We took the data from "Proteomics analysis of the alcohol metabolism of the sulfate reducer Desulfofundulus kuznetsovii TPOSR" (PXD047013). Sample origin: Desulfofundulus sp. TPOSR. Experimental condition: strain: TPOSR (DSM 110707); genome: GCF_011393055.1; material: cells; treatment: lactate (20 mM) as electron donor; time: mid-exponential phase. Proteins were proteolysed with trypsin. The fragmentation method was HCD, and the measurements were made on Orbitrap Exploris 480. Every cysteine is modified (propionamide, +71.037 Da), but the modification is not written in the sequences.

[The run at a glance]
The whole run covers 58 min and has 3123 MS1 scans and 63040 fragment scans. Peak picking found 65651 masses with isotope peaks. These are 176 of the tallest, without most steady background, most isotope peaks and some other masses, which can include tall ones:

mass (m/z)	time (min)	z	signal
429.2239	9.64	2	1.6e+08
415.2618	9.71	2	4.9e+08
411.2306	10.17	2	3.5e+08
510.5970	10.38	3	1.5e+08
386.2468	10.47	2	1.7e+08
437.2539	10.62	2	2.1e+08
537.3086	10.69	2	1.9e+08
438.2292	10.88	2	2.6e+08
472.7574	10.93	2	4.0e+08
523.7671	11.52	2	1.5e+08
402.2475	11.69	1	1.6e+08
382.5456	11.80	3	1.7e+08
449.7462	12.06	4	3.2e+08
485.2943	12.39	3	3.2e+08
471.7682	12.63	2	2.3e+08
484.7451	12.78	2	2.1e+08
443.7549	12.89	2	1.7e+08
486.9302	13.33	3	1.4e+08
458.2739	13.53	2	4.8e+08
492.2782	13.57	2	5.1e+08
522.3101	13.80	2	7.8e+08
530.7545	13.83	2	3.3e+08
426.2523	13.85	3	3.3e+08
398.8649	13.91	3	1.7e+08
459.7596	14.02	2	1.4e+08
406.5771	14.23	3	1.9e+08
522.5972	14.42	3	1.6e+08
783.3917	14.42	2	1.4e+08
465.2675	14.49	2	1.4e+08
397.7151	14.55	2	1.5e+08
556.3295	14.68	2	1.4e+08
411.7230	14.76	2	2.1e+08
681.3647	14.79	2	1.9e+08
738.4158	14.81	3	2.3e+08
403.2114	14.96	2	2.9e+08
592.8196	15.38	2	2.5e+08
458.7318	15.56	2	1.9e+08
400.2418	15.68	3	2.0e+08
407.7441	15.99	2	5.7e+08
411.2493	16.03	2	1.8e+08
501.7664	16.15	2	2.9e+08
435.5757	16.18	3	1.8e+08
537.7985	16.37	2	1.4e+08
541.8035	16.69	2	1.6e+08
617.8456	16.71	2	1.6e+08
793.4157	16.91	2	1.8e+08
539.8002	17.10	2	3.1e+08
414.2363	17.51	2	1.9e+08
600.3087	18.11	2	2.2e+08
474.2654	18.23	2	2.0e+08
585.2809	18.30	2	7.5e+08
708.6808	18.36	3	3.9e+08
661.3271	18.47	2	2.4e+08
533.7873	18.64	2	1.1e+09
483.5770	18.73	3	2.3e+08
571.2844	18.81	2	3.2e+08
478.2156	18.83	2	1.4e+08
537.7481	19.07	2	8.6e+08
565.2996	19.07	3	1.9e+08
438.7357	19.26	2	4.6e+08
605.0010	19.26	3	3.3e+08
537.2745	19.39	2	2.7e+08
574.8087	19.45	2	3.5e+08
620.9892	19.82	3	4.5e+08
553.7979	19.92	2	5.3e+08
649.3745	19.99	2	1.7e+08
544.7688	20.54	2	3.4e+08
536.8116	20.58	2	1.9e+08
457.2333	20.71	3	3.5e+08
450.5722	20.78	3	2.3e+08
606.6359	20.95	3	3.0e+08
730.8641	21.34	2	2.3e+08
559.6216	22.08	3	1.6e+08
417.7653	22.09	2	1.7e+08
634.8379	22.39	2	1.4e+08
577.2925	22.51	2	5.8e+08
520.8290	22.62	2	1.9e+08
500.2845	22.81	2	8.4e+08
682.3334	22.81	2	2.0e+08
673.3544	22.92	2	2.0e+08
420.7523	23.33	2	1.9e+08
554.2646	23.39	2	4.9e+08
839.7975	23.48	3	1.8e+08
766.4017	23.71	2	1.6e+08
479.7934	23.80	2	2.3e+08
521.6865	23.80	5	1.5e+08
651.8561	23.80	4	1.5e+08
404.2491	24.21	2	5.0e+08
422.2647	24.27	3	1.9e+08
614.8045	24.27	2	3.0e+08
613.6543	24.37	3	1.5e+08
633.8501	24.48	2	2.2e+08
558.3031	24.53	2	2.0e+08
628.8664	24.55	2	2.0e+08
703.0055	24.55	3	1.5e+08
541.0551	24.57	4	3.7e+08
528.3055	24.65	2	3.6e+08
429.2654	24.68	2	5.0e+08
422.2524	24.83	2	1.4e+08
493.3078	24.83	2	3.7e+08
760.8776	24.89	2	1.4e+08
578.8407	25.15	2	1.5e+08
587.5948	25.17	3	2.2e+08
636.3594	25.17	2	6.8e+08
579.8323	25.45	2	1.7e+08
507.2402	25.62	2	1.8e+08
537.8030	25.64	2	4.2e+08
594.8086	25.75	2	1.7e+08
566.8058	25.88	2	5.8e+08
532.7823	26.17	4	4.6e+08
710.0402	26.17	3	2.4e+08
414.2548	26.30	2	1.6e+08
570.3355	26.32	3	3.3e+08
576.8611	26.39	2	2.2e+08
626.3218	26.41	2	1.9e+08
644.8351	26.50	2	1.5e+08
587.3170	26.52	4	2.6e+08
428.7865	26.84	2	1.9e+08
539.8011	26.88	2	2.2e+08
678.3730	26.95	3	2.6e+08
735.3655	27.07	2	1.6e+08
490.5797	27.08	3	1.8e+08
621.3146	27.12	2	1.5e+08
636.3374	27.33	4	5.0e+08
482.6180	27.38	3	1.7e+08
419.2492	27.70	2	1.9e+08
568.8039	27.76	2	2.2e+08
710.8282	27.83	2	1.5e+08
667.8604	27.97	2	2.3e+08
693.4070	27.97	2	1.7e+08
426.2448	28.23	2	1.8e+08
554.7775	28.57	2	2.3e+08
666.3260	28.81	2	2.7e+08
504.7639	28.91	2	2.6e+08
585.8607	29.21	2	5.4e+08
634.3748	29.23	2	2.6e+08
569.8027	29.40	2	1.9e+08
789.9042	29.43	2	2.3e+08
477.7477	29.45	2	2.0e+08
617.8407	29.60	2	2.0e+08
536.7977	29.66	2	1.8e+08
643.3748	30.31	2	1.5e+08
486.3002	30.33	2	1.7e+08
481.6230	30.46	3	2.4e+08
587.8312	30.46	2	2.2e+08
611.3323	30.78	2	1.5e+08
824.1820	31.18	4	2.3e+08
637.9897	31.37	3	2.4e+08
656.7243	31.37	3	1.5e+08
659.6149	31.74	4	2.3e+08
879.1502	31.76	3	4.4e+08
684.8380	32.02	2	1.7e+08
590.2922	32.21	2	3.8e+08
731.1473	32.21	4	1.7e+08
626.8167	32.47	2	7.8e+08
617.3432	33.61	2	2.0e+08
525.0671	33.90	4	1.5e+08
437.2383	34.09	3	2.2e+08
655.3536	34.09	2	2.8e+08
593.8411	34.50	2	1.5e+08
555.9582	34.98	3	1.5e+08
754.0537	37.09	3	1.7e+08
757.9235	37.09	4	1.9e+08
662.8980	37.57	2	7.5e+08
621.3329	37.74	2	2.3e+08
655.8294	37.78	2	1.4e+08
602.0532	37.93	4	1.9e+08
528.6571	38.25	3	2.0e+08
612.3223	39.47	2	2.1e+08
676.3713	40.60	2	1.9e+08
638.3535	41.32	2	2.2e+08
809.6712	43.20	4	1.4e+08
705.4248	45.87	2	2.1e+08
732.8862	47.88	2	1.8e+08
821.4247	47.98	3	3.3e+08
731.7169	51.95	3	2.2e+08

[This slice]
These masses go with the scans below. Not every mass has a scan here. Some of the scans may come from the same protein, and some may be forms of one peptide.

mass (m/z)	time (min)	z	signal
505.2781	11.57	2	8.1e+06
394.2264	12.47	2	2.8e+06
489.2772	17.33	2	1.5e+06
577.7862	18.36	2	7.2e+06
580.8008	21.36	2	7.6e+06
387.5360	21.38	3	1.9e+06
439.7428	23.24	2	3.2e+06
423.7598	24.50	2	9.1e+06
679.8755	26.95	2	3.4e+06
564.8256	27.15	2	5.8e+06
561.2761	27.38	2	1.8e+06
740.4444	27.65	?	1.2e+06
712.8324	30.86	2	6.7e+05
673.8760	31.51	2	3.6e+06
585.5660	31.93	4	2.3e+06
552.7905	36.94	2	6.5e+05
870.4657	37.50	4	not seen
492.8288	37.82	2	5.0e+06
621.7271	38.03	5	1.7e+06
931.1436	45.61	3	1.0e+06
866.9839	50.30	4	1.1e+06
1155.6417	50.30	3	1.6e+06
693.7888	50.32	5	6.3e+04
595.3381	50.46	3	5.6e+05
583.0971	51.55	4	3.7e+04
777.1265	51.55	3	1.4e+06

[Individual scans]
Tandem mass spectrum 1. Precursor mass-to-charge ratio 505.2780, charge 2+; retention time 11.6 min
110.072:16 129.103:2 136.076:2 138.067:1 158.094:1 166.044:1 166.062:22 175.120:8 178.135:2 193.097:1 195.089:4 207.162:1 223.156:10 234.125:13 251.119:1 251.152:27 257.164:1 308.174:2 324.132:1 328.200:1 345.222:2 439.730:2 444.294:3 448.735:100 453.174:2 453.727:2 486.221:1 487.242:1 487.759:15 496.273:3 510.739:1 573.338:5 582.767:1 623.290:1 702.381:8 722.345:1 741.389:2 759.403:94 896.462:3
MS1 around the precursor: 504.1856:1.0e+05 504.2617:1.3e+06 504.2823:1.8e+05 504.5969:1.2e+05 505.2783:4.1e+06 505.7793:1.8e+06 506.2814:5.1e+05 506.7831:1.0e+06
Fragment annotation: 175.120 -> y1 +R, 345.222 -> y3 +AV, 444.294 -> y4 +V, 573.338 -> y5 +E, 702.381 -> y6 +E, 759.403 -> y7 +G, 896.462 -> y8 +H, 448.735 -> y8 2+, 251.152 -> b2 +IH, 308.174 -> b3 +G, 158.094 -> y1-NH3, 257.164 -> y2-NH3, 328.200 -> y3-NH3, 741.389 -> y7-H2O, 439.730 -> y8-H2O 2+, 223.156 -> a2, 496.273 -> parent-H2O 2+, 195.089 -> HG internal, 324.132 -> HGE internal, 453.174 -> HGEE internal, 110.072 -> immonium H
Call: IHGEEVAVR
Probability: 99%
Could also be: none close

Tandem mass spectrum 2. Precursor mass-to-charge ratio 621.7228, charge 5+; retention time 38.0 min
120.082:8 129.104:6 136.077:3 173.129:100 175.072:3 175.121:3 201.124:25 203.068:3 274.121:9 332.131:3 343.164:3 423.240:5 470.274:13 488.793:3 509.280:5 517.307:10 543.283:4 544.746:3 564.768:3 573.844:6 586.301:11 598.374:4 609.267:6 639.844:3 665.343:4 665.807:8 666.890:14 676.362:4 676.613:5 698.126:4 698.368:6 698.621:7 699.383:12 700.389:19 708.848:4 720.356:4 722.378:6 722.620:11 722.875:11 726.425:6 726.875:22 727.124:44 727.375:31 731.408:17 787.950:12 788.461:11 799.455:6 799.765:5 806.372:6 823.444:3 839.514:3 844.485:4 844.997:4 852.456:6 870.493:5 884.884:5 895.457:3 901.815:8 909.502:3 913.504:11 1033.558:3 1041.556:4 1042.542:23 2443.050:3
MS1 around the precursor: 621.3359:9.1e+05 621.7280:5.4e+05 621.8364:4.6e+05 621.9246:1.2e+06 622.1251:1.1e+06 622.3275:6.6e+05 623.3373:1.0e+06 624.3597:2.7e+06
Fragment annotation: 175.121 -> y1 +R, 470.274 -> y4 +PPT, 598.374 -> y5 +K, 726.425 -> y6 +Q, 839.514 -> y7 +L, 488.793 -> y8 2+ +H, 517.307 -> y9 2+ +G, 573.844 -> y10 2+ +L, 666.890 -> y11 2+ +W, 731.408 -> y12 2+ +E, 787.950 -> y13 2+ +L, 844.485 -> y14 2+ +L, 799.765 -> y20 3+, 823.444 -> y21 3+ +A, 852.456 -> y22 3+ +S, 201.124 -> b2 +SI, 173.129 -> a2, 175.072 -> DS-CO internal, 203.068 -> DS internal, 120.082 -> immonium F
Call: SIDSFSAHADKEELLEWLGHLQKPPTR
Probability: 99%
Could also be: none close

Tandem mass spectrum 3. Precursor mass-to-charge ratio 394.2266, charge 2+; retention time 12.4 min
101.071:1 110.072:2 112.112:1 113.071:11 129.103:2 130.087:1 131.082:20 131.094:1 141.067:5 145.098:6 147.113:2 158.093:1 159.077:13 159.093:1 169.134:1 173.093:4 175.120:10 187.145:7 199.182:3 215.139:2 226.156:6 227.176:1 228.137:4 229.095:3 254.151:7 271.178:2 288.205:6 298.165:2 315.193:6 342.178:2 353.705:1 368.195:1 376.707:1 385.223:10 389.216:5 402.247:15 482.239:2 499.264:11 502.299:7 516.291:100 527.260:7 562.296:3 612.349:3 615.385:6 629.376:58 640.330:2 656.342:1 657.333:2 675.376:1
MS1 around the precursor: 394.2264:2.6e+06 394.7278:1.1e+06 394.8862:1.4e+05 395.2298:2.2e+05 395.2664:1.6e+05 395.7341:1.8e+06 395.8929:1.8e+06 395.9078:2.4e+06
Fragment annotation: 175.120 -> y1 +R, 288.205 -> y2 +I, 402.247 -> y3 +N, 516.291 -> y4 +N, 629.376 -> y5 +I, 315.193 -> y5 2+, 159.077 -> b2 +GT, 158.093 -> y1-NH3, 271.178 -> y2-NH3, 499.264 -> y4-NH3, 612.349 -> y5-NH3, 141.067 -> b2-H2O, 254.151 -> b3-H2O, 368.195 -> b4-H2O, 482.239 -> b5-H2O, 131.082 -> a2, 385.223 -> parent-H2O 2+, 187.145 -> TI-CO internal, 215.139 -> TI internal, 228.137 -> IN internal, 229.095 -> NN internal, 342.178 -> INN internal
Call: GTINNIR
Probability: 90%
Could also be: none close

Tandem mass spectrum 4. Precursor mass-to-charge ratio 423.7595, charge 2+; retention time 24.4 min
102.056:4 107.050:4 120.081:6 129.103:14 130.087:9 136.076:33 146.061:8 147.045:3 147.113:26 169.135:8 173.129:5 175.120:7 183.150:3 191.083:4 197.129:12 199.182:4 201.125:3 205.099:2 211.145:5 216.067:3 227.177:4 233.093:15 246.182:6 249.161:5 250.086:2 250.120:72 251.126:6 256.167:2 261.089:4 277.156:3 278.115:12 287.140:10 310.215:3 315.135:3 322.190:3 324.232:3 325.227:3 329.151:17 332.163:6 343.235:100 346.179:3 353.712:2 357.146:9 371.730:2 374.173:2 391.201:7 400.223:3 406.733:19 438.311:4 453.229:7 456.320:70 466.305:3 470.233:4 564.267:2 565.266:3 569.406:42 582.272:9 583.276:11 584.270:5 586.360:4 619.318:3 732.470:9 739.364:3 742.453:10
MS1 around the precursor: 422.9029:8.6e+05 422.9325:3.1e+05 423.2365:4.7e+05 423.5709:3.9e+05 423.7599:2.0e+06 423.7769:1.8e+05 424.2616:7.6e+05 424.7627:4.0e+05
Fragment annotation: 147.113 -> y1 +K, 246.182 -> y2 +V, 343.235 -> y3 +P, 456.320 -> y4 +L, 569.406 -> y5 +I, 732.470 -> y6 +Y, 278.115 -> b2 +NY, 391.201 -> b3 +I, 129.103 -> y1-H2O, 130.087 -> y1-NH3, 325.227 -> y3-H2O, 438.311 -> y4-H2O, 261.089 -> b2-NH3, 374.173 -> b3-NH3, 250.120 -> a2, 169.135 -> PV-CO internal, 183.150 -> LP-CO internal, 197.129 -> PV internal, 199.182 -> IL-CO internal, 211.145 -> LP internal, 227.177 -> IL internal, 249.161 -> YI-CO internal, 277.156 -> YI internal, 310.215 -> LPV internal, 324.232 -> ILP internal, 136.076 -> immonium Y
Call: NYILPVK
Probability: 99%
Could also be: none close

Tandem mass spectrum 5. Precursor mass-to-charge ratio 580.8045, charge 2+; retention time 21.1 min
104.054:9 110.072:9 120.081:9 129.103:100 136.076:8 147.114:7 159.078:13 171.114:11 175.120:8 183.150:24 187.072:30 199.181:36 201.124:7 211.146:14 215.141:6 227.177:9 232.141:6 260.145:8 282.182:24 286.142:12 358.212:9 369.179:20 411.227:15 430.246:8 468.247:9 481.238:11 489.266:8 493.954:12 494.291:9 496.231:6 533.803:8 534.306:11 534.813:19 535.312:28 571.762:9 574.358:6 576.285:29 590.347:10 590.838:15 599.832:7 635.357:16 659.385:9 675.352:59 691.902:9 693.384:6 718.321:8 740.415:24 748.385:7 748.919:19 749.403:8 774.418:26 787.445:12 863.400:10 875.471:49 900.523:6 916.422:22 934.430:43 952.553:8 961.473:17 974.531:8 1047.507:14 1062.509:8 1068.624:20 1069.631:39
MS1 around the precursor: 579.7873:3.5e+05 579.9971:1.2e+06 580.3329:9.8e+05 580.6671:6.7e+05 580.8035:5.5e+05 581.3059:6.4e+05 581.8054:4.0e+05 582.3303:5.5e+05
Fragment annotation: 147.114 -> y1 +K, 358.212 -> y4 +GGP, 576.285 -> y6 +SM, 675.352 -> y7 +V, 774.418 -> y8 +V, 875.471 -> y9 +T, 974.531 -> y10 +V, 187.072 -> b2 +GE, 286.142 -> b3 +V, 129.103 -> y1-H2O, 369.179 -> b4-H2O, 468.247 -> b5-H2O, 159.078 -> a2, 104.054 -> immonium M
Call: GEVTVVSMGGPK
Probability: 99%
Could also be: none close

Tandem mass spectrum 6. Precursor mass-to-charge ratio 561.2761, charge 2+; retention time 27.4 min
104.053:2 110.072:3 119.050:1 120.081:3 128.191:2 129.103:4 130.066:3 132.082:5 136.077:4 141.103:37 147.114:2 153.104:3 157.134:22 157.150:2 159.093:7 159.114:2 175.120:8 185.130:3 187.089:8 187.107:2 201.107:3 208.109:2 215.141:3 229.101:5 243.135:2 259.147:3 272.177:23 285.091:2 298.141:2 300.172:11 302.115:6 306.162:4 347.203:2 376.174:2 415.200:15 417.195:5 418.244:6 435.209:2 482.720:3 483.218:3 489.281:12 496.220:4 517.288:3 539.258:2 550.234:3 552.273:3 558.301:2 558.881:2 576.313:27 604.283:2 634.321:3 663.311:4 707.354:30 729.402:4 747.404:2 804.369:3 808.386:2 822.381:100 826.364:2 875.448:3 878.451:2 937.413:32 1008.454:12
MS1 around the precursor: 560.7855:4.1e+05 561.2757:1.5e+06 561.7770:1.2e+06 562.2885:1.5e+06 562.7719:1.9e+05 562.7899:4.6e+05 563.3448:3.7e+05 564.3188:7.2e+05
Fragment annotation: 175.120 -> y1 +R, 347.203 -> y3 +AT, 418.244 -> y4 +A, 489.281 -> y5 +A, 576.313 -> y6 +S, 707.354 -> y7 +M, 822.381 -> y8 +D, 1008.454 -> y9 +W, 300.172 -> b2 +LW, 415.200 -> b3 +D, 558.301 -> y6-H2O, 804.369 -> y8-H2O, 496.220 -> y9-NH3 2+, 272.177 -> a2, 552.273 -> parent-H2O 2+, 302.115 -> WD internal, 104.053 -> immonium M, 159.093 -> immonium W
Call: LWDMSAAATR
Probability: 99%
Could also be: none close

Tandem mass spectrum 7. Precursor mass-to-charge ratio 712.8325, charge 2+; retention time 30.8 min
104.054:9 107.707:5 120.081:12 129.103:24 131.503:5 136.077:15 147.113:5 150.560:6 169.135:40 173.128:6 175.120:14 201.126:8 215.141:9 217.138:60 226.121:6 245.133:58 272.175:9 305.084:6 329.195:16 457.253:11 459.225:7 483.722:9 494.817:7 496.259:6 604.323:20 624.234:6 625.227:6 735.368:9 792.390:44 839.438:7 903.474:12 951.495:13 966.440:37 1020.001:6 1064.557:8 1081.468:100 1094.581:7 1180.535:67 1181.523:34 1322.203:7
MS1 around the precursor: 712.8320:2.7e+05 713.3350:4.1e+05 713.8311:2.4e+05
Fragment annotation: 175.120 -> y1 +R, 272.175 -> y2 +P, 329.195 -> y3 +G, 457.253 -> y4 +Q, 604.323 -> y5 +F, 735.368 -> y6 +M, 792.390 -> y7 +G, 966.440 -> y8 +C, 483.722 -> y8 2+, 1081.468 -> y9 +D, 1180.535 -> y10 +V, 245.133 -> b2 +LM, 459.225 -> b4 +VD, 217.138 -> a2, 104.054 -> immonium M, 120.081 -> immonium F
Call: LMVDCGMFQGPR
Probability: 99%
Could also be: none close

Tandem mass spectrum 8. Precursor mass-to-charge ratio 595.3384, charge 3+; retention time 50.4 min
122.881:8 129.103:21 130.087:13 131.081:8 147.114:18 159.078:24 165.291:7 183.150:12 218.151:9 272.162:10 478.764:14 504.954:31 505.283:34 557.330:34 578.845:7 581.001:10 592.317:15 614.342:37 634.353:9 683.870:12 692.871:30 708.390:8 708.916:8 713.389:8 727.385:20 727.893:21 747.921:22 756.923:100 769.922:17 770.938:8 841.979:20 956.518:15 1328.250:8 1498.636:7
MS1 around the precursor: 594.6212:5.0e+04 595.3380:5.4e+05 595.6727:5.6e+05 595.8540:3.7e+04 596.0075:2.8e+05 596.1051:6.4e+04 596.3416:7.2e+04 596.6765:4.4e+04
Fragment annotation: 147.114 -> y1 +K, 218.151 -> y2 +A, 557.330 -> y5 +PEL, 756.923 -> y14 2+, 504.954 -> y14 3+, 841.979 -> y16 2+ +GL, 159.078 -> b2 +TG, 272.162 -> b3 +L, 129.103 -> y1-H2O, 130.087 -> y1-NH3, 747.921 -> y14-H2O 2+, 131.081 -> a2
Call: TGLPLLAVLPVDPELAK and a calcium ion in place of two protons (+37.947 Da), position not fixed by the fragments
Probability: 40%
Could also be: none close

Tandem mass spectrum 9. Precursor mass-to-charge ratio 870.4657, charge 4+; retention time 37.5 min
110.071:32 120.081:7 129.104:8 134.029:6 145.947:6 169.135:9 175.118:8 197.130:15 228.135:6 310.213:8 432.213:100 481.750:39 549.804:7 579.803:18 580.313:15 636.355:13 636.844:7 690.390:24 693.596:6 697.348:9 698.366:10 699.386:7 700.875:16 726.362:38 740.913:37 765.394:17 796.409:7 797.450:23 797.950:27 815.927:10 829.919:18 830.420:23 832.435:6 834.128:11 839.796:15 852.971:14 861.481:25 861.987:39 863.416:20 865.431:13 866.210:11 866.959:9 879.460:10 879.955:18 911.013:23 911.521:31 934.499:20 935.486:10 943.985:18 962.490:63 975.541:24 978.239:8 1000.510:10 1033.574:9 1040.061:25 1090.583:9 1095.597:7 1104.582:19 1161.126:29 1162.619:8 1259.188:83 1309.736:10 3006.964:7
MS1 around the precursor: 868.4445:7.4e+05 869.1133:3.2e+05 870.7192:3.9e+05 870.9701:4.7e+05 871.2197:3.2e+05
Fragment annotation: 175.118 -> y1 +R, 549.804 -> y9 2+, 690.390 -> y12 2+ +PAL, 740.913 -> y13 2+ +T, 797.450 -> y14 2+ +L, 861.481 -> y15 2+ +Q, 911.013 -> y16 2+ +V, 975.541 -> y17 2+ +E, 1040.061 -> y18 2+ +E, 1104.582 -> y19 2+ +E, 1161.126 -> y20 2+ +L, 1259.188 -> y22 2+ +PV, 839.796 -> y22 3+, 726.362 -> b6, 863.416 -> b7 +H, 432.213 -> b7 2+, 962.490 -> b8 +V, 481.750 -> b8 2+, 579.803 -> b10 2+ +PV, 636.355 -> b11 2+ +L, 700.875 -> b12 2+ +E, 765.394 -> b13 2+ +E, 829.919 -> b14 2+ +E, 879.460 -> b15 2+ +V, 699.386 -> y5-NH3, 852.971 -> y15-NH3 2+, 698.366 -> a6, 934.499 -> a8, 866.210 -> parent-NH3 4+, 169.135 -> VP-CO internal, 197.130 -> VP internal, 228.135 -> VQ internal, 310.213 -> PVL internal, 697.348 -> PVLEEE internal, 110.071 -> immonium H, 797.950 -> y14 2+ isotope, 830.420 -> b14 2+ isotope, 861.987 -> y15 2+ isotope, 879.955 -> b15 2+ isotope, 911.521 -> y16 2+ isotope
Call: RYGYSVHVPVLEEEVQLTPALPVGEEELR(+14.02)R
Probability: 10%
Could also be: RYGYSVHVPVLEEEVQLTPALPVGEE(+14.02)ELRR [10%]; RYGYSVHVPVLEEEVQLTPALPVGEEE(+14.02)LRR [10%]
These differ only in where the modification sits.

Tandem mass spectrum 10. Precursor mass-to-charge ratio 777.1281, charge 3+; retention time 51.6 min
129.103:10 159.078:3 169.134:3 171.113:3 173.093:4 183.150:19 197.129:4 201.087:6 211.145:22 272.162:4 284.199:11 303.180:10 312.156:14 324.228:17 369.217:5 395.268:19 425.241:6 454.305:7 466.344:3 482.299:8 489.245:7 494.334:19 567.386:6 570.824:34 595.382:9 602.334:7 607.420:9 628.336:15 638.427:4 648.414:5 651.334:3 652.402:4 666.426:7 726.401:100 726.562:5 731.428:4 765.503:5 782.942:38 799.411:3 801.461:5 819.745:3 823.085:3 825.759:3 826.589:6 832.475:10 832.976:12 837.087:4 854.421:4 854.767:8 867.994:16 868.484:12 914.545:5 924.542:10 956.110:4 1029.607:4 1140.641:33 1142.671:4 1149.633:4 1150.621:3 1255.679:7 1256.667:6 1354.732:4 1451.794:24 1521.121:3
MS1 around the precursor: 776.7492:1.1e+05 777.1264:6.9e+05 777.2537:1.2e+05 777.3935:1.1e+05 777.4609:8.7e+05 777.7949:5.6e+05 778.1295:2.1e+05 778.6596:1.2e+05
Fragment annotation: 303.180 -> y3 +AGR, 489.245 -> y5 +AD, 602.334 -> y6 +L, 801.461 -> y8 +AK, 914.545 -> y9 +L, 1140.641 -> y11 +PE, 570.824 -> y11 2+, 1255.679 -> y12 +D, 628.336 -> y12 2+, 1354.732 -> y13 +V, 1451.794 -> y14 +P, 726.401 -> y14 2+, 782.942 -> y15 2+ +L, 832.475 -> y16 2+ +V, 867.994 -> y17 2+ +A, 924.542 -> y18 2+ +L, 1029.607 -> y20 2+ +PL, 159.078 -> b2 +TG, 272.162 -> b3 +L, 369.217 -> b4 +P, 482.299 -> b5 +L, 595.382 -> b6 +L, 666.426 -> b7 +A, 648.414 -> b7-H2O, 454.305 -> a5, 567.386 -> a6, 638.427 -> a7, 169.134 -> PV-CO internal, 171.113 -> GL internal, 183.150 -> LP-CO internal, 197.129 -> PV internal, 211.145 -> LP internal, 284.199 -> LAV internal, 312.156 -> PVD internal, 324.228 -> LPL internal, 395.268 -> PLLA internal, 425.241 -> LPVD internal, 494.334 -> PLLAV internal, 607.420 -> PLLAVL internal, 651.334 -> PVDPEL internal, 652.402 -> PELAKL internal, 832.976 -> y16 2+ isotope
Call: TGLPLLAVLPVDPELAKLADAGR
Probability: 99%
Could also be: none close

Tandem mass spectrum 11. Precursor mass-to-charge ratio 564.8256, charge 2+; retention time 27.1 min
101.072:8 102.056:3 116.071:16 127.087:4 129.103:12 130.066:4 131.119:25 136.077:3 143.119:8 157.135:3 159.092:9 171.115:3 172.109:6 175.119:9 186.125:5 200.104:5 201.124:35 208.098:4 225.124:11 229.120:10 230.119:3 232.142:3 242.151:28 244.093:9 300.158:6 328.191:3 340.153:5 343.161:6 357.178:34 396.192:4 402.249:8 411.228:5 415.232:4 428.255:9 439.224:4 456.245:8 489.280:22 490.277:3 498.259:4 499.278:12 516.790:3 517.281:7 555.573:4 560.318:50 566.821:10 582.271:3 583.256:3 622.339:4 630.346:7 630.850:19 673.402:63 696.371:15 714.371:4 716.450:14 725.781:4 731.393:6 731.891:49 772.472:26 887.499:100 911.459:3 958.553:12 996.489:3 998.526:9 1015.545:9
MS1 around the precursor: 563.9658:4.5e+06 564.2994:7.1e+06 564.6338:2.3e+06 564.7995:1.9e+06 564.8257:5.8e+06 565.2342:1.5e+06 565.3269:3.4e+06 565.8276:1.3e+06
Fragment annotation: 175.119 -> y1 +R, 232.142 -> y2 +G, 402.249 -> y4 +GL, 489.280 -> y5 +S, 560.318 -> y6 +A, 673.402 -> y7 +L, 772.472 -> y8 +V, 887.499 -> y9 +D, 242.151 -> b2 +LQ, 357.178 -> b3 +D, 456.245 -> b4 +V, 998.526 -> y10-NH3, 499.278 -> y10-H2O 2+, 225.124 -> b2-NH3, 340.153 -> b3-NH3, 439.224 -> b4-NH3, 428.255 -> a4, 143.119 -> GL-CO internal, 171.115 -> GL internal, 244.093 -> QD internal, 328.191 -> DVL internal, 343.161 -> QDV internal, 101.072 -> immonium Q
Call: LQDVLASGLGR
Probability: 99%
Could also be: none close

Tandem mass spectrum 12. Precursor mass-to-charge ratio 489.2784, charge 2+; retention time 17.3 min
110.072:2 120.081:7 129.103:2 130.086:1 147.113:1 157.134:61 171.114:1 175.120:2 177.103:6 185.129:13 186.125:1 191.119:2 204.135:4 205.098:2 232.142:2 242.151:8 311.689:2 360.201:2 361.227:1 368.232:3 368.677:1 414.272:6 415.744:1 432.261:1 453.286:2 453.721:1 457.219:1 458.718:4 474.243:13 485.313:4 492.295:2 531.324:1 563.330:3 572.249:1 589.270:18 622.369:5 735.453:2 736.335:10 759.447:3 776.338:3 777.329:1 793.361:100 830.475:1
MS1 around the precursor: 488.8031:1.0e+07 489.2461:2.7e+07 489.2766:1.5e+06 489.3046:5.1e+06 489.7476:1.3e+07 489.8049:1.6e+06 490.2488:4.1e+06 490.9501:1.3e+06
Fragment annotation: 175.120 -> y1 +R, 432.261 -> y3 +KE, 531.324 -> y4 +V, 759.447 -> y6 +DL, 830.475 -> y7 +A, 415.744 -> y7 2+, 191.119 -> a2, 120.081 -> immonium F
Call: FADLVKER
Probability: 90%
Could also be: none close
Probable co-eluting peptide: AGIIHAPIGK/2 at m/z 488.80, with 147.113 -> y1, 204.135 -> y2, 242.151 -> b3, 414.272 -> y4, 485.313 -> y5, 492.295 -> b5, 563.330 -> b6, 622.369 -> y6, 735.453 -> y7

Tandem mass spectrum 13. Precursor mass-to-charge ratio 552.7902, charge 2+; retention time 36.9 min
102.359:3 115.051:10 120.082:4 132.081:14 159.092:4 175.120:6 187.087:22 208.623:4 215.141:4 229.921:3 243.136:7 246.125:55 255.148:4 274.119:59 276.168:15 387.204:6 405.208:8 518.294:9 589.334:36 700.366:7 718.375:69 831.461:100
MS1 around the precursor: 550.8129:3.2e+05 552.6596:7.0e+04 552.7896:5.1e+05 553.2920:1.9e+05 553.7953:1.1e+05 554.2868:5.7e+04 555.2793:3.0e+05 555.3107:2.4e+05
Fragment annotation: 175.120 -> y1 +R, 276.168 -> y2 +T, 405.208 -> y3 +E, 518.294 -> y4 +L, 589.334 -> y5 +A, 718.375 -> y6 +E, 831.461 -> y7 +L, 274.119 -> b2 +SW, 387.204 -> b3 +L, 700.366 -> b6 +EAL, 246.125 -> a2, 215.141 -> LE-CO internal, 243.136 -> LE internal, 159.092 -> immonium W
Call: SWLEALETR
Probability: 99%
Could also be: none close

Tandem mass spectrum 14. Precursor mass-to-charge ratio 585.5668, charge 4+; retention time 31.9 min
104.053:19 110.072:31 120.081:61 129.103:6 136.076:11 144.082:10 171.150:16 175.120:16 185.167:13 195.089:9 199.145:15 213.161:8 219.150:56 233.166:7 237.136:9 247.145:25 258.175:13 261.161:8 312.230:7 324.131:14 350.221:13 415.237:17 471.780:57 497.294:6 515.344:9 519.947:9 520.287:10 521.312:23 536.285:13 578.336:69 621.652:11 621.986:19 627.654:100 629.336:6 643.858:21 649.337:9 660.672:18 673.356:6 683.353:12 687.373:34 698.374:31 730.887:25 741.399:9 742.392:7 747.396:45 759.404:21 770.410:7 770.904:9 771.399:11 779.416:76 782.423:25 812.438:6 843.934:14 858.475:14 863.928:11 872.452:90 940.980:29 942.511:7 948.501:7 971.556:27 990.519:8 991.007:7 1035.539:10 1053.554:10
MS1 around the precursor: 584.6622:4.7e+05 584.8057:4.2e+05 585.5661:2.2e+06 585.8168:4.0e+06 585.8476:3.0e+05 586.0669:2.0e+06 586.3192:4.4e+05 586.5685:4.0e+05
Fragment annotation: 175.120 -> y1 +R, 515.344 -> y4 +IAR, 258.175 -> y4 2+, 415.237 -> y7 2+ +AQD, 471.780 -> y8 2+ +L, 521.312 -> y9 2+ +V, 578.336 -> y10 2+ +N, 643.858 -> y11 2+ +M, 687.373 -> y12 2+ +S, 730.887 -> y13 2+ +S, 779.416 -> y14 2+ +P, 519.947 -> y14 3+, 843.934 -> y15 2+ +E, 872.452 -> y16 2+ +G, 940.980 -> y17 2+ +H, 627.654 -> y17 3+, 990.519 -> y18 2+ +V, 660.672 -> y18 3+, 698.374 -> y19 3+ +L, 747.396 -> y20 3+ +F, 247.145 -> b2 +VF, 782.423 -> b7, 741.399 -> y6-NH3, 812.438 -> y7-NH3, 770.410 -> y14-H2O 2+, 770.904 -> y14-NH3 2+, 863.928 -> y16-NH3 2+, 948.501 -> b9-H2O, 1035.539 -> b10-H2O, 219.150 -> a2, 185.167 -> LV-CO internal, 195.089 -> HG internal, 213.161 -> LV internal, 233.166 -> FL-CO internal, 237.136 -> VH internal, 261.161 -> FL internal, 324.131 -> HGE internal, 350.221 -> LVH internal, 104.053 -> immonium M, 110.072 -> immonium H, 120.081 -> immonium F
Call: VFLVHGEPSSMNVLAQDIARR
Probability: 99%
Could also be: none close
Probable co-eluting peptide: VVLVDADIGLR/2 at m/z 585.35, with 199.145 -> b2, 312.230 -> b3, 759.404 -> y7, 858.475 -> y8, 971.556 -> y9

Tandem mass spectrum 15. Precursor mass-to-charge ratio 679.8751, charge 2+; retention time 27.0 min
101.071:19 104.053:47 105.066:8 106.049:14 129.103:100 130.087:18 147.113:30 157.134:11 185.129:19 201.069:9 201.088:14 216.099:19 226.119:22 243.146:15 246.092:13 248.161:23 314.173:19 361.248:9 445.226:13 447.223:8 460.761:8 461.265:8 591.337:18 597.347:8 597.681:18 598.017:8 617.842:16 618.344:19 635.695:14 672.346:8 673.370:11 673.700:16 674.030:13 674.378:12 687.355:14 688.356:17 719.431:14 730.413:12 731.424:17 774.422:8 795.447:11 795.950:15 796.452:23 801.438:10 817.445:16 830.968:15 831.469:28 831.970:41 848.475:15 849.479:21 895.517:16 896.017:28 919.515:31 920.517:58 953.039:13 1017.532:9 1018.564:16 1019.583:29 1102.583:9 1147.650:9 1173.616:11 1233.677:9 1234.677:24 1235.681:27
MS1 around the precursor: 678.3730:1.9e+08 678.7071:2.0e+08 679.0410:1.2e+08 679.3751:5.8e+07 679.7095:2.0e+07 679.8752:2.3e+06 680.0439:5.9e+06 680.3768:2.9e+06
Fragment annotation: nothing assigned
Call: unassigned
A peptide near this m/z would explain some peaks: MNKAELISQVAEKTELTK/3 at m/z 678.37, with 147.113 -> y1, 246.092 -> b2, 248.161 -> y2, 361.248 -> y3, 445.226 -> b4, 591.337 -> y5, 719.431 -> y6, 848.475 -> y7, 919.515 -> y8, 1233.677 -> y11

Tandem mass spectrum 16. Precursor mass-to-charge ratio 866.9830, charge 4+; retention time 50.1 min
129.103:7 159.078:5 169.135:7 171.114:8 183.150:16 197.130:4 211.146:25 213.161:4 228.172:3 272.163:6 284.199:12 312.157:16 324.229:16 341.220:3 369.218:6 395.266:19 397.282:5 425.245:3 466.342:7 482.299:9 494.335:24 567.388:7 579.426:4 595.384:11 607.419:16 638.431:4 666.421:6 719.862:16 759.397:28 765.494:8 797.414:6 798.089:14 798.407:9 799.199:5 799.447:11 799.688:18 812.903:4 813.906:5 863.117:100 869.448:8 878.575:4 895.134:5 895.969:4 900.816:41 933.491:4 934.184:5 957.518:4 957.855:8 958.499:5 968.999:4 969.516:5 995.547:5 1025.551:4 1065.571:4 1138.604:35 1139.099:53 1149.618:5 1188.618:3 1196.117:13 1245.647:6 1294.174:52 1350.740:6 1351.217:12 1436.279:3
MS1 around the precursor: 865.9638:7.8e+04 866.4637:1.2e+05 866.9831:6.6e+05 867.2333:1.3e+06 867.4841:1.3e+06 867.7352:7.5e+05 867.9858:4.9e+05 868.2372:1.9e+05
Relative to scan 10, the neutral mass is about 1135.54 Da heavier. Shared peaks include that scan's b2, b3, b4, b5, b6 and b7. Moved by the same mass, divided by the ion's charge: scan 10's y11 2+ to 1138.604 (y21 2+ here), y12 2+ to 1196.117 (y22 2+ here), y14 2+ to 1294.174 (y24 2+ here), y15 2+ to 1350.740 (y25 2+ here).
Fragment annotation: 797.414 -> y7, 719.862 -> y13 2+, 812.903 -> y15 2+ +AD, 869.448 -> y16 2+ +L, 933.491 -> y17 2+ +K, 968.999 -> y18 2+ +A, 1025.551 -> y19 2+ +L, 1138.604 -> y21 2+ +PE, 759.397 -> y21 3+, 1196.117 -> y22 2+ +D, 1245.647 -> y23 2+ +V, 1294.174 -> y24 2+ +P, 863.117 -> y24 3+, 1350.740 -> y25 2+ +L, 900.816 -> y25 3+, 957.518 -> y27 3+ +AV, 799.199 -> y30 4+ +PLL, 159.078 -> b2 +TG, 272.163 -> b3 +L, 369.218 -> b4 +P, 482.299 -> b5 +L, 595.384 -> b6 +L, 666.421 -> b7 +A, 765.494 -> b8 +V, 878.575 -> b9 +L, 129.103 -> y1-H2O, 341.220 -> a4, 567.388 -> a6, 638.431 -> a7, 169.135 -> PV-CO internal, 171.114 -> GL internal, 183.150 -> LP-CO internal, 197.130 -> PV internal, 211.146 -> LP internal, 213.161 -> VL internal, 284.199 -> LAV internal, 312.157 -> PVD internal, 324.229 -> LPL internal, 395.266 -> PLLA internal, 397.282 -> LLAV internal, 425.245 -> LPVD internal, 494.335 -> PLLAV internal, 607.419 -> PLLAVL internal, 799.447 -> y30 4+ isotope, 957.855 -> y27 3+ isotope, 1139.099 -> y21 2+ isotope
Call: TGLPLLAVLPVDPELAKLADAGRIEDYEGTSLK
Probability: 99%
Could also be: none close

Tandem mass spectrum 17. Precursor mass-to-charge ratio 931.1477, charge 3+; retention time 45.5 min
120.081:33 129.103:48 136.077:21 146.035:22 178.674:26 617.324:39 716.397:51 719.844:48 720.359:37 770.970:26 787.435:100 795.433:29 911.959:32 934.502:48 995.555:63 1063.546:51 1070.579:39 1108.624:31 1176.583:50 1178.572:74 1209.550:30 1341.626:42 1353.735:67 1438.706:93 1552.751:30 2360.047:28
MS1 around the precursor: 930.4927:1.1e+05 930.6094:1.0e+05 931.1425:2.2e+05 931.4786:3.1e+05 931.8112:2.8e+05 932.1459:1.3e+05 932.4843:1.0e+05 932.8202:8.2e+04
Fragment annotation: 617.324 -> y5, 716.397 -> y6 +V, 787.435 -> y7 +A, 934.502 -> y8 +F, 1063.546 -> y9 +E, 1178.572 -> y10 +D, 1341.626 -> y11 +Y, 1438.706 -> y12 +P, 719.844 -> y12 2+, 1552.751 -> y13 +N, 795.433 -> b8, 995.555 -> b10 +SL, 1108.624 -> b11 +I, 1353.735 -> b13 +MN, 120.081 -> immonium F, 136.077 -> immonium Y
Call: GKINPEGVSLIMNPYDEFAVEEALR
Probability: 90%
Could also be: none close

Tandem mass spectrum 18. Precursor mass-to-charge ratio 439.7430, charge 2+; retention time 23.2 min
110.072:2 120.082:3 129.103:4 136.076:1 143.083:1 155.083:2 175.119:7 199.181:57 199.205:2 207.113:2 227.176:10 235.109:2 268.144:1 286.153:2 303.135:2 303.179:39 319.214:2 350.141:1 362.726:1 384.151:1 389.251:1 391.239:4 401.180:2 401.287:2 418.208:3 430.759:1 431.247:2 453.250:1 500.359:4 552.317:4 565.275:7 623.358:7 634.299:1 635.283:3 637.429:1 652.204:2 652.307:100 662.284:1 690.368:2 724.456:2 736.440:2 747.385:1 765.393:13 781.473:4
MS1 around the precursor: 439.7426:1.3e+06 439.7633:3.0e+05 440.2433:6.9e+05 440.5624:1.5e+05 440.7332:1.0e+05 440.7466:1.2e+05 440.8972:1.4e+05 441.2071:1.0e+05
Fragment annotation: 175.119 -> y1 +R, 303.179 -> y2 +Q, 418.208 -> y3 +D, 565.275 -> y4 +F, 652.307 -> y5 +S, 765.393 -> y6 +I, 227.176 -> b2 +LI, 286.153 -> y2-NH3, 401.180 -> y3-NH3, 634.299 -> y5-H2O, 635.283 -> y5-NH3, 747.385 -> y6-H2O, 199.181 -> a2, 207.113 -> SF-CO internal, 235.109 -> SF internal, 120.082 -> immonium F
Call: LISFDQR
Probability: 99%
Could also be: none close

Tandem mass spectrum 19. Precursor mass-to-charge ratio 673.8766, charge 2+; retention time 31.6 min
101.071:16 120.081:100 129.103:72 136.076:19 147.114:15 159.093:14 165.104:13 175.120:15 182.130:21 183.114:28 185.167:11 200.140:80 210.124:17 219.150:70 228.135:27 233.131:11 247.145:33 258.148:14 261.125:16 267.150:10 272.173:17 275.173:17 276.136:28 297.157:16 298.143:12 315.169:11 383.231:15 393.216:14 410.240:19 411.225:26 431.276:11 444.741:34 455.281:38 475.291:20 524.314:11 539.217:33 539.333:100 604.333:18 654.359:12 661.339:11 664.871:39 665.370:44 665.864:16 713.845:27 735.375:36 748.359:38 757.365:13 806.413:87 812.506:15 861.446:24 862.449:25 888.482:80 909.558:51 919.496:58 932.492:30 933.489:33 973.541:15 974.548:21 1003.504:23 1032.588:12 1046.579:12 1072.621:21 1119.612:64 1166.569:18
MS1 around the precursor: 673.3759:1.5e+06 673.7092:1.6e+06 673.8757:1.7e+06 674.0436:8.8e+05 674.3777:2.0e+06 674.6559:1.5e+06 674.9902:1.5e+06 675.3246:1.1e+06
Fragment annotation: 147.114 -> y1 +K, 275.173 -> y2 +Q, 475.291 -> y4 +SI, 604.333 -> y5 +E, 735.375 -> y6 +M, 806.413 -> y7 +A, 919.496 -> y8 +L, 1032.588 -> y9 +L, 1119.612 -> y10 +S, 228.135 -> b2 +QV, 315.169 -> b3 +S, 129.103 -> y1-H2O, 258.148 -> y2-NH3, 210.124 -> b2-H2O, 297.157 -> b3-H2O, 298.143 -> b3-NH3, 410.240 -> b4-H2O, 411.225 -> b4-NH3, 524.314 -> b5-NH3, 101.071 -> a1, 200.140 -> a2, 664.871 -> parent-H2O 2+, 665.370 -> parent-H2O 2+ isotope
Call: QVSLLAMESIQK
Probability: 99%
Could also be: none close

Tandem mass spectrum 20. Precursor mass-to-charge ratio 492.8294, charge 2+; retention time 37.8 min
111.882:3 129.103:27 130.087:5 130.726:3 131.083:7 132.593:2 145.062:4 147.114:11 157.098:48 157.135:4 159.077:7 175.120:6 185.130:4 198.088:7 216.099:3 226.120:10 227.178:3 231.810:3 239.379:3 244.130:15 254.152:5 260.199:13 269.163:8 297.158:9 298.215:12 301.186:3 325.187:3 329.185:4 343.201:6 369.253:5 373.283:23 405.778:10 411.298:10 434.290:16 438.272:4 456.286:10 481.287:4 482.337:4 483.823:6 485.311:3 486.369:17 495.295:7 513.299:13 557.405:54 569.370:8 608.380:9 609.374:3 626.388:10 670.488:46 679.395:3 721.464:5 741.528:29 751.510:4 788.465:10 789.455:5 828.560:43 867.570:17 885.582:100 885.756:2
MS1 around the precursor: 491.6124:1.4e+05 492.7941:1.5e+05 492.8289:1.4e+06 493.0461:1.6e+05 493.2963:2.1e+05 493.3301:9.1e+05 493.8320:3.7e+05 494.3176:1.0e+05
Fragment annotation: 147.114 -> y1 +K, 260.199 -> y2 +L, 373.283 -> y3 +L, 486.369 -> y4 +L, 557.405 -> y5 +A, 670.488 -> y6 +L, 741.528 -> y7 +A, 828.560 -> y8 +S, 885.582 -> y9 +G, 157.098 -> b2 +VG, 244.130 -> b3 +S, 130.087 -> y1-NH3, 405.778 -> y8-H2O 2+, 867.570 -> y9-H2O, 434.290 -> y9-H2O 2+, 226.120 -> b3-H2O, 297.158 -> b4-H2O, 129.103 -> a2, 483.823 -> parent-H2O 2+, 131.083 -> SA-CO internal, 145.062 -> GS internal, 157.135 -> AL-CO internal, 159.077 -> SA internal, 185.130 -> AL internal, 198.088 -> GSA-H2O internal, 216.099 -> GSA internal, 227.178 -> LL internal, 298.215 -> LAL internal, 329.185 -> GSAL internal, 343.201 -> SALA internal, 369.253 -> ALAL internal, 411.298 -> LALL internal
Call: VGSALALLLK
Probability: 99%
Could also be: none close

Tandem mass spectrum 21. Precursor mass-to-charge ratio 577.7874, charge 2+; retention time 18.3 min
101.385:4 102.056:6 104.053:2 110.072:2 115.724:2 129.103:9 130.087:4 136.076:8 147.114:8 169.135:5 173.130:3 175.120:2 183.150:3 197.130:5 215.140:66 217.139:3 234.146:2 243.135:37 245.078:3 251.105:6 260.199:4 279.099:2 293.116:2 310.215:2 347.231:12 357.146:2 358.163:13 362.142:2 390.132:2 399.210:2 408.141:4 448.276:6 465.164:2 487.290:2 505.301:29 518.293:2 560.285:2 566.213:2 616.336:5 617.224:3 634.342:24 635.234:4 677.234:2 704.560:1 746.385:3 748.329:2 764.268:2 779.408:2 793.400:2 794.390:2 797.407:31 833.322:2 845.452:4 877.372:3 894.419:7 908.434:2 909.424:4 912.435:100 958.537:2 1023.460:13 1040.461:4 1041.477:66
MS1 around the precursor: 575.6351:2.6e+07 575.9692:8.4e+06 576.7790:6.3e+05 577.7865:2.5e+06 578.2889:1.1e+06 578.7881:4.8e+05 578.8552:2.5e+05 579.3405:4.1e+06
Fragment annotation: 147.114 -> y1 +K, 260.199 -> y2 +L, 347.231 -> y3 +S, 448.276 -> y4 +T, 505.301 -> y5 +G, 634.342 -> y6 +E, 797.407 -> y7 +Y, 399.210 -> y7 2+, 912.435 -> y8 +D, 1041.477 -> y9 +E, 243.135 -> b2 +IE, 358.163 -> b3 +D, 129.103 -> y1-H2O, 130.087 -> y1-NH3, 487.290 -> y5-H2O, 616.336 -> y6-H2O, 894.419 -> y8-H2O, 1023.460 -> y9-H2O, 877.372 -> b8-H2O, 215.140 -> a2, 245.078 -> ED internal, 251.105 -> DY-CO internal, 279.099 -> DY internal, 293.116 -> YE internal, 390.132 -> EDY-H2O internal, 408.141 -> EDY internal, 465.164 -> DYEG internal, 102.056 -> immonium E, 136.076 -> immonium Y
Call: IEDYEGTSLK
Probability: 99%
Could also be: none close

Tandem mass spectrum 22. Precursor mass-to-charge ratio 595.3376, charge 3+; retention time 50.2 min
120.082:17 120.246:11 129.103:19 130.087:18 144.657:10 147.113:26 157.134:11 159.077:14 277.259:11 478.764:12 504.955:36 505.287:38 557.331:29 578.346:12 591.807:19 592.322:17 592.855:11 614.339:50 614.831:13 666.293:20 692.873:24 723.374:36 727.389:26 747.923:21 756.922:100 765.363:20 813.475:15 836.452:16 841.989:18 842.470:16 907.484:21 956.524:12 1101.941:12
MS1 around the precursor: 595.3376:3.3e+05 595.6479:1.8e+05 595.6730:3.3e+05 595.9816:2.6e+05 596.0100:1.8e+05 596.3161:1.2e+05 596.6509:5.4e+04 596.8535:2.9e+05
Fragment annotation: 147.113 -> y1 +K, 557.331 -> y5, 756.922 -> y14 2+, 504.955 -> y14 3+, 813.475 -> y15 2+ +L, 841.989 -> y16 2+ +G, 159.077 -> b2 +TG, 129.103 -> y1-H2O, 130.087 -> y1-NH3, 747.923 -> y14-H2O 2+, 505.287 -> y14 3+ isotope
Call: TGLPLLAVLPVDPELAK, carrying a calcium ion in place of two protons (+37.947 Da) at an undetermined site
Probability: 40%
Could also be: none close

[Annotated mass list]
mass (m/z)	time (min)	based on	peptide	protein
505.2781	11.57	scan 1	IHGEEVAVR	Metallo-beta-lactamase family protein (A0A1M6CFG6)
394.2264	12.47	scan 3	GTINNIR	Predicted oxidoreductase, contains short-chain dehydrogenase (SDR) and DUF2520 domains (A0A1M6DZC1)
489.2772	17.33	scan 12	FADLVKER	DctP family TRAP transporter solute-binding subunit (A0A6N7IQW8)
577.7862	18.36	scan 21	IEDYEGTSLK	Iron-sulfur cluster carrier protein (A0A1M6MHC4)
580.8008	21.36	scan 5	GEVTVVSMGGPK	Electron transfer flavoprotein domain-containing protein (A0A1M6IM35)
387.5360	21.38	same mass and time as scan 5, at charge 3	GEVTVVSMGGPK	Electron transfer flavoprotein domain-containing protein (A0A1M6IM35)
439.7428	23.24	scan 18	LISFDQR	a variant or close relative of DctP family TRAP transporter solute-binding subunit (A0A6N7IQW8)
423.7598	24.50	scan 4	NYILPVK	Iron-sulfur cluster carrier protein (A0A1M6MHC4)
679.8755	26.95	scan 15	unassigned	-
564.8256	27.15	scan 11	LQDVLASGLGR	Metallo-beta-lactamase family protein (A0A1M6CFG6)
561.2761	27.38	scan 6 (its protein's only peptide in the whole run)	LWDMSAAATR	Processive 1,2-diacylglycerol beta-glucosyltransferase (A0A1M6B456) (rests on one peptide)
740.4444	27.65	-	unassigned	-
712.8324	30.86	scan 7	LMVDCGMFQGPR	Metallo-beta-lactamase family protein (A0A1M6CFG6)
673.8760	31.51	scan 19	QVSLLAMESIQK	MOSC domain-containing protein (A0A1M6ACL8)
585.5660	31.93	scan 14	VFLVHGEPSSMNVLAQDIARR	Metallo-beta-lactamase family protein (A0A1M6CFG6)
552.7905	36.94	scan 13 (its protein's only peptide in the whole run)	SWLEALETR	Phenolic acid decarboxylase (A0A1M6F8D0) (rests on one peptide)
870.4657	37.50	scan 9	RYGYSVHVPVLEEEVQLTPALPVGEEELR(+14.02)R (only a guess)	Metallo-beta-lactamase family protein (A0A1M6CFG6), if the peptide is right
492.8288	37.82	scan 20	VGSALALLLK	a variant or close relative of Predicted oxidoreductase, contains short-chain dehydrogenase (SDR) and DUF2520 domains (A0A1M6DZC1)
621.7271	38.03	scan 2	SIDSFSAHADKEELLEWLGHLQKPPTR	Metallo-beta-lactamase family protein (A0A1M6CFG6)
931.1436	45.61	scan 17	GKINPEGVSLIMNPYDEFAVEEALR	Electron transfer flavoprotein domain-containing protein (A0A1M6IM35)
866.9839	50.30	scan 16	TGLPLLAVLPVDPELAKLADAGRIEDYEGTSLK	Iron-sulfur cluster carrier protein (A0A1M6MHC4)
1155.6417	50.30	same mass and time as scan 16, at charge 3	TGLPLLAVLPVDPELAKLADAGRIEDYEGTSLK	Iron-sulfur cluster carrier protein (A0A1M6MHC4)
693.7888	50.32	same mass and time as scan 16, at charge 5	TGLPLLAVLPVDPELAKLADAGRIEDYEGTSLK	Iron-sulfur cluster carrier protein (A0A1M6MHC4)
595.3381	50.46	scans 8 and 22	TGLPLLAVLPVDPELAK and a calcium ion in place of two protons (+37.947 Da), position not fixed by the fragments (only a guess)	Iron-sulfur cluster carrier protein (A0A1M6MHC4), if the peptide is right
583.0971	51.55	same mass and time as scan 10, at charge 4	TGLPLLAVLPVDPELAKLADAGR	Iron-sulfur cluster carrier protein (A0A1M6MHC4)
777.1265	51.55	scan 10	TGLPLLAVLPVDPELAKLADAGR	Iron-sulfur cluster carrier protein (A0A1M6MHC4)

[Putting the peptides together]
- Scans 1, 2, 7, 11 and 14: 5 peptides of Metallo-beta-lactamase family protein (SAMN02745219_00658, A0A1M6CFG6, Desulfofundulus thermosubterraneus). These scans cover residues 26-37, 387-395, 400-447 and 485-495 of its 520 residues. Scan 9 may belong here too.
- Scans 3 and 20: 2 peptides of Predicted oxidoreductase, contains short-chain dehydrogenase (SDR) and DUF2520 domains (SAMN02745219_01070, A0A1M6DZC1, Desulfofundulus thermosubterraneus) or of its close relatives.
- Scans 4, 10, 16 and 21: 4 peptides of Iron-sulfur cluster carrier protein (SAMN02745219_03435, A0A1M6MHC4, Desulfofundulus thermosubterraneus). These scans cover residues 96-102 and 235-267 of its 283 residues. Scans 8 and 22 may belong here too.
- Scans 5 and 17: 2 peptides of Electron transfer flavoprotein domain-containing protein (SAMN02745219_02362, A0A1M6IM35, Desulfofundulus thermosubterraneus). These scans cover residues 23-47 and 54-65 of its 113 residues.
- Scans 12 and 18: 2 peptides of DctP family TRAP transporter solute-binding subunit (GFC01_06595, A0A6N7IQW8, Desulfofundulus thermobenzoicus) or of its close relatives.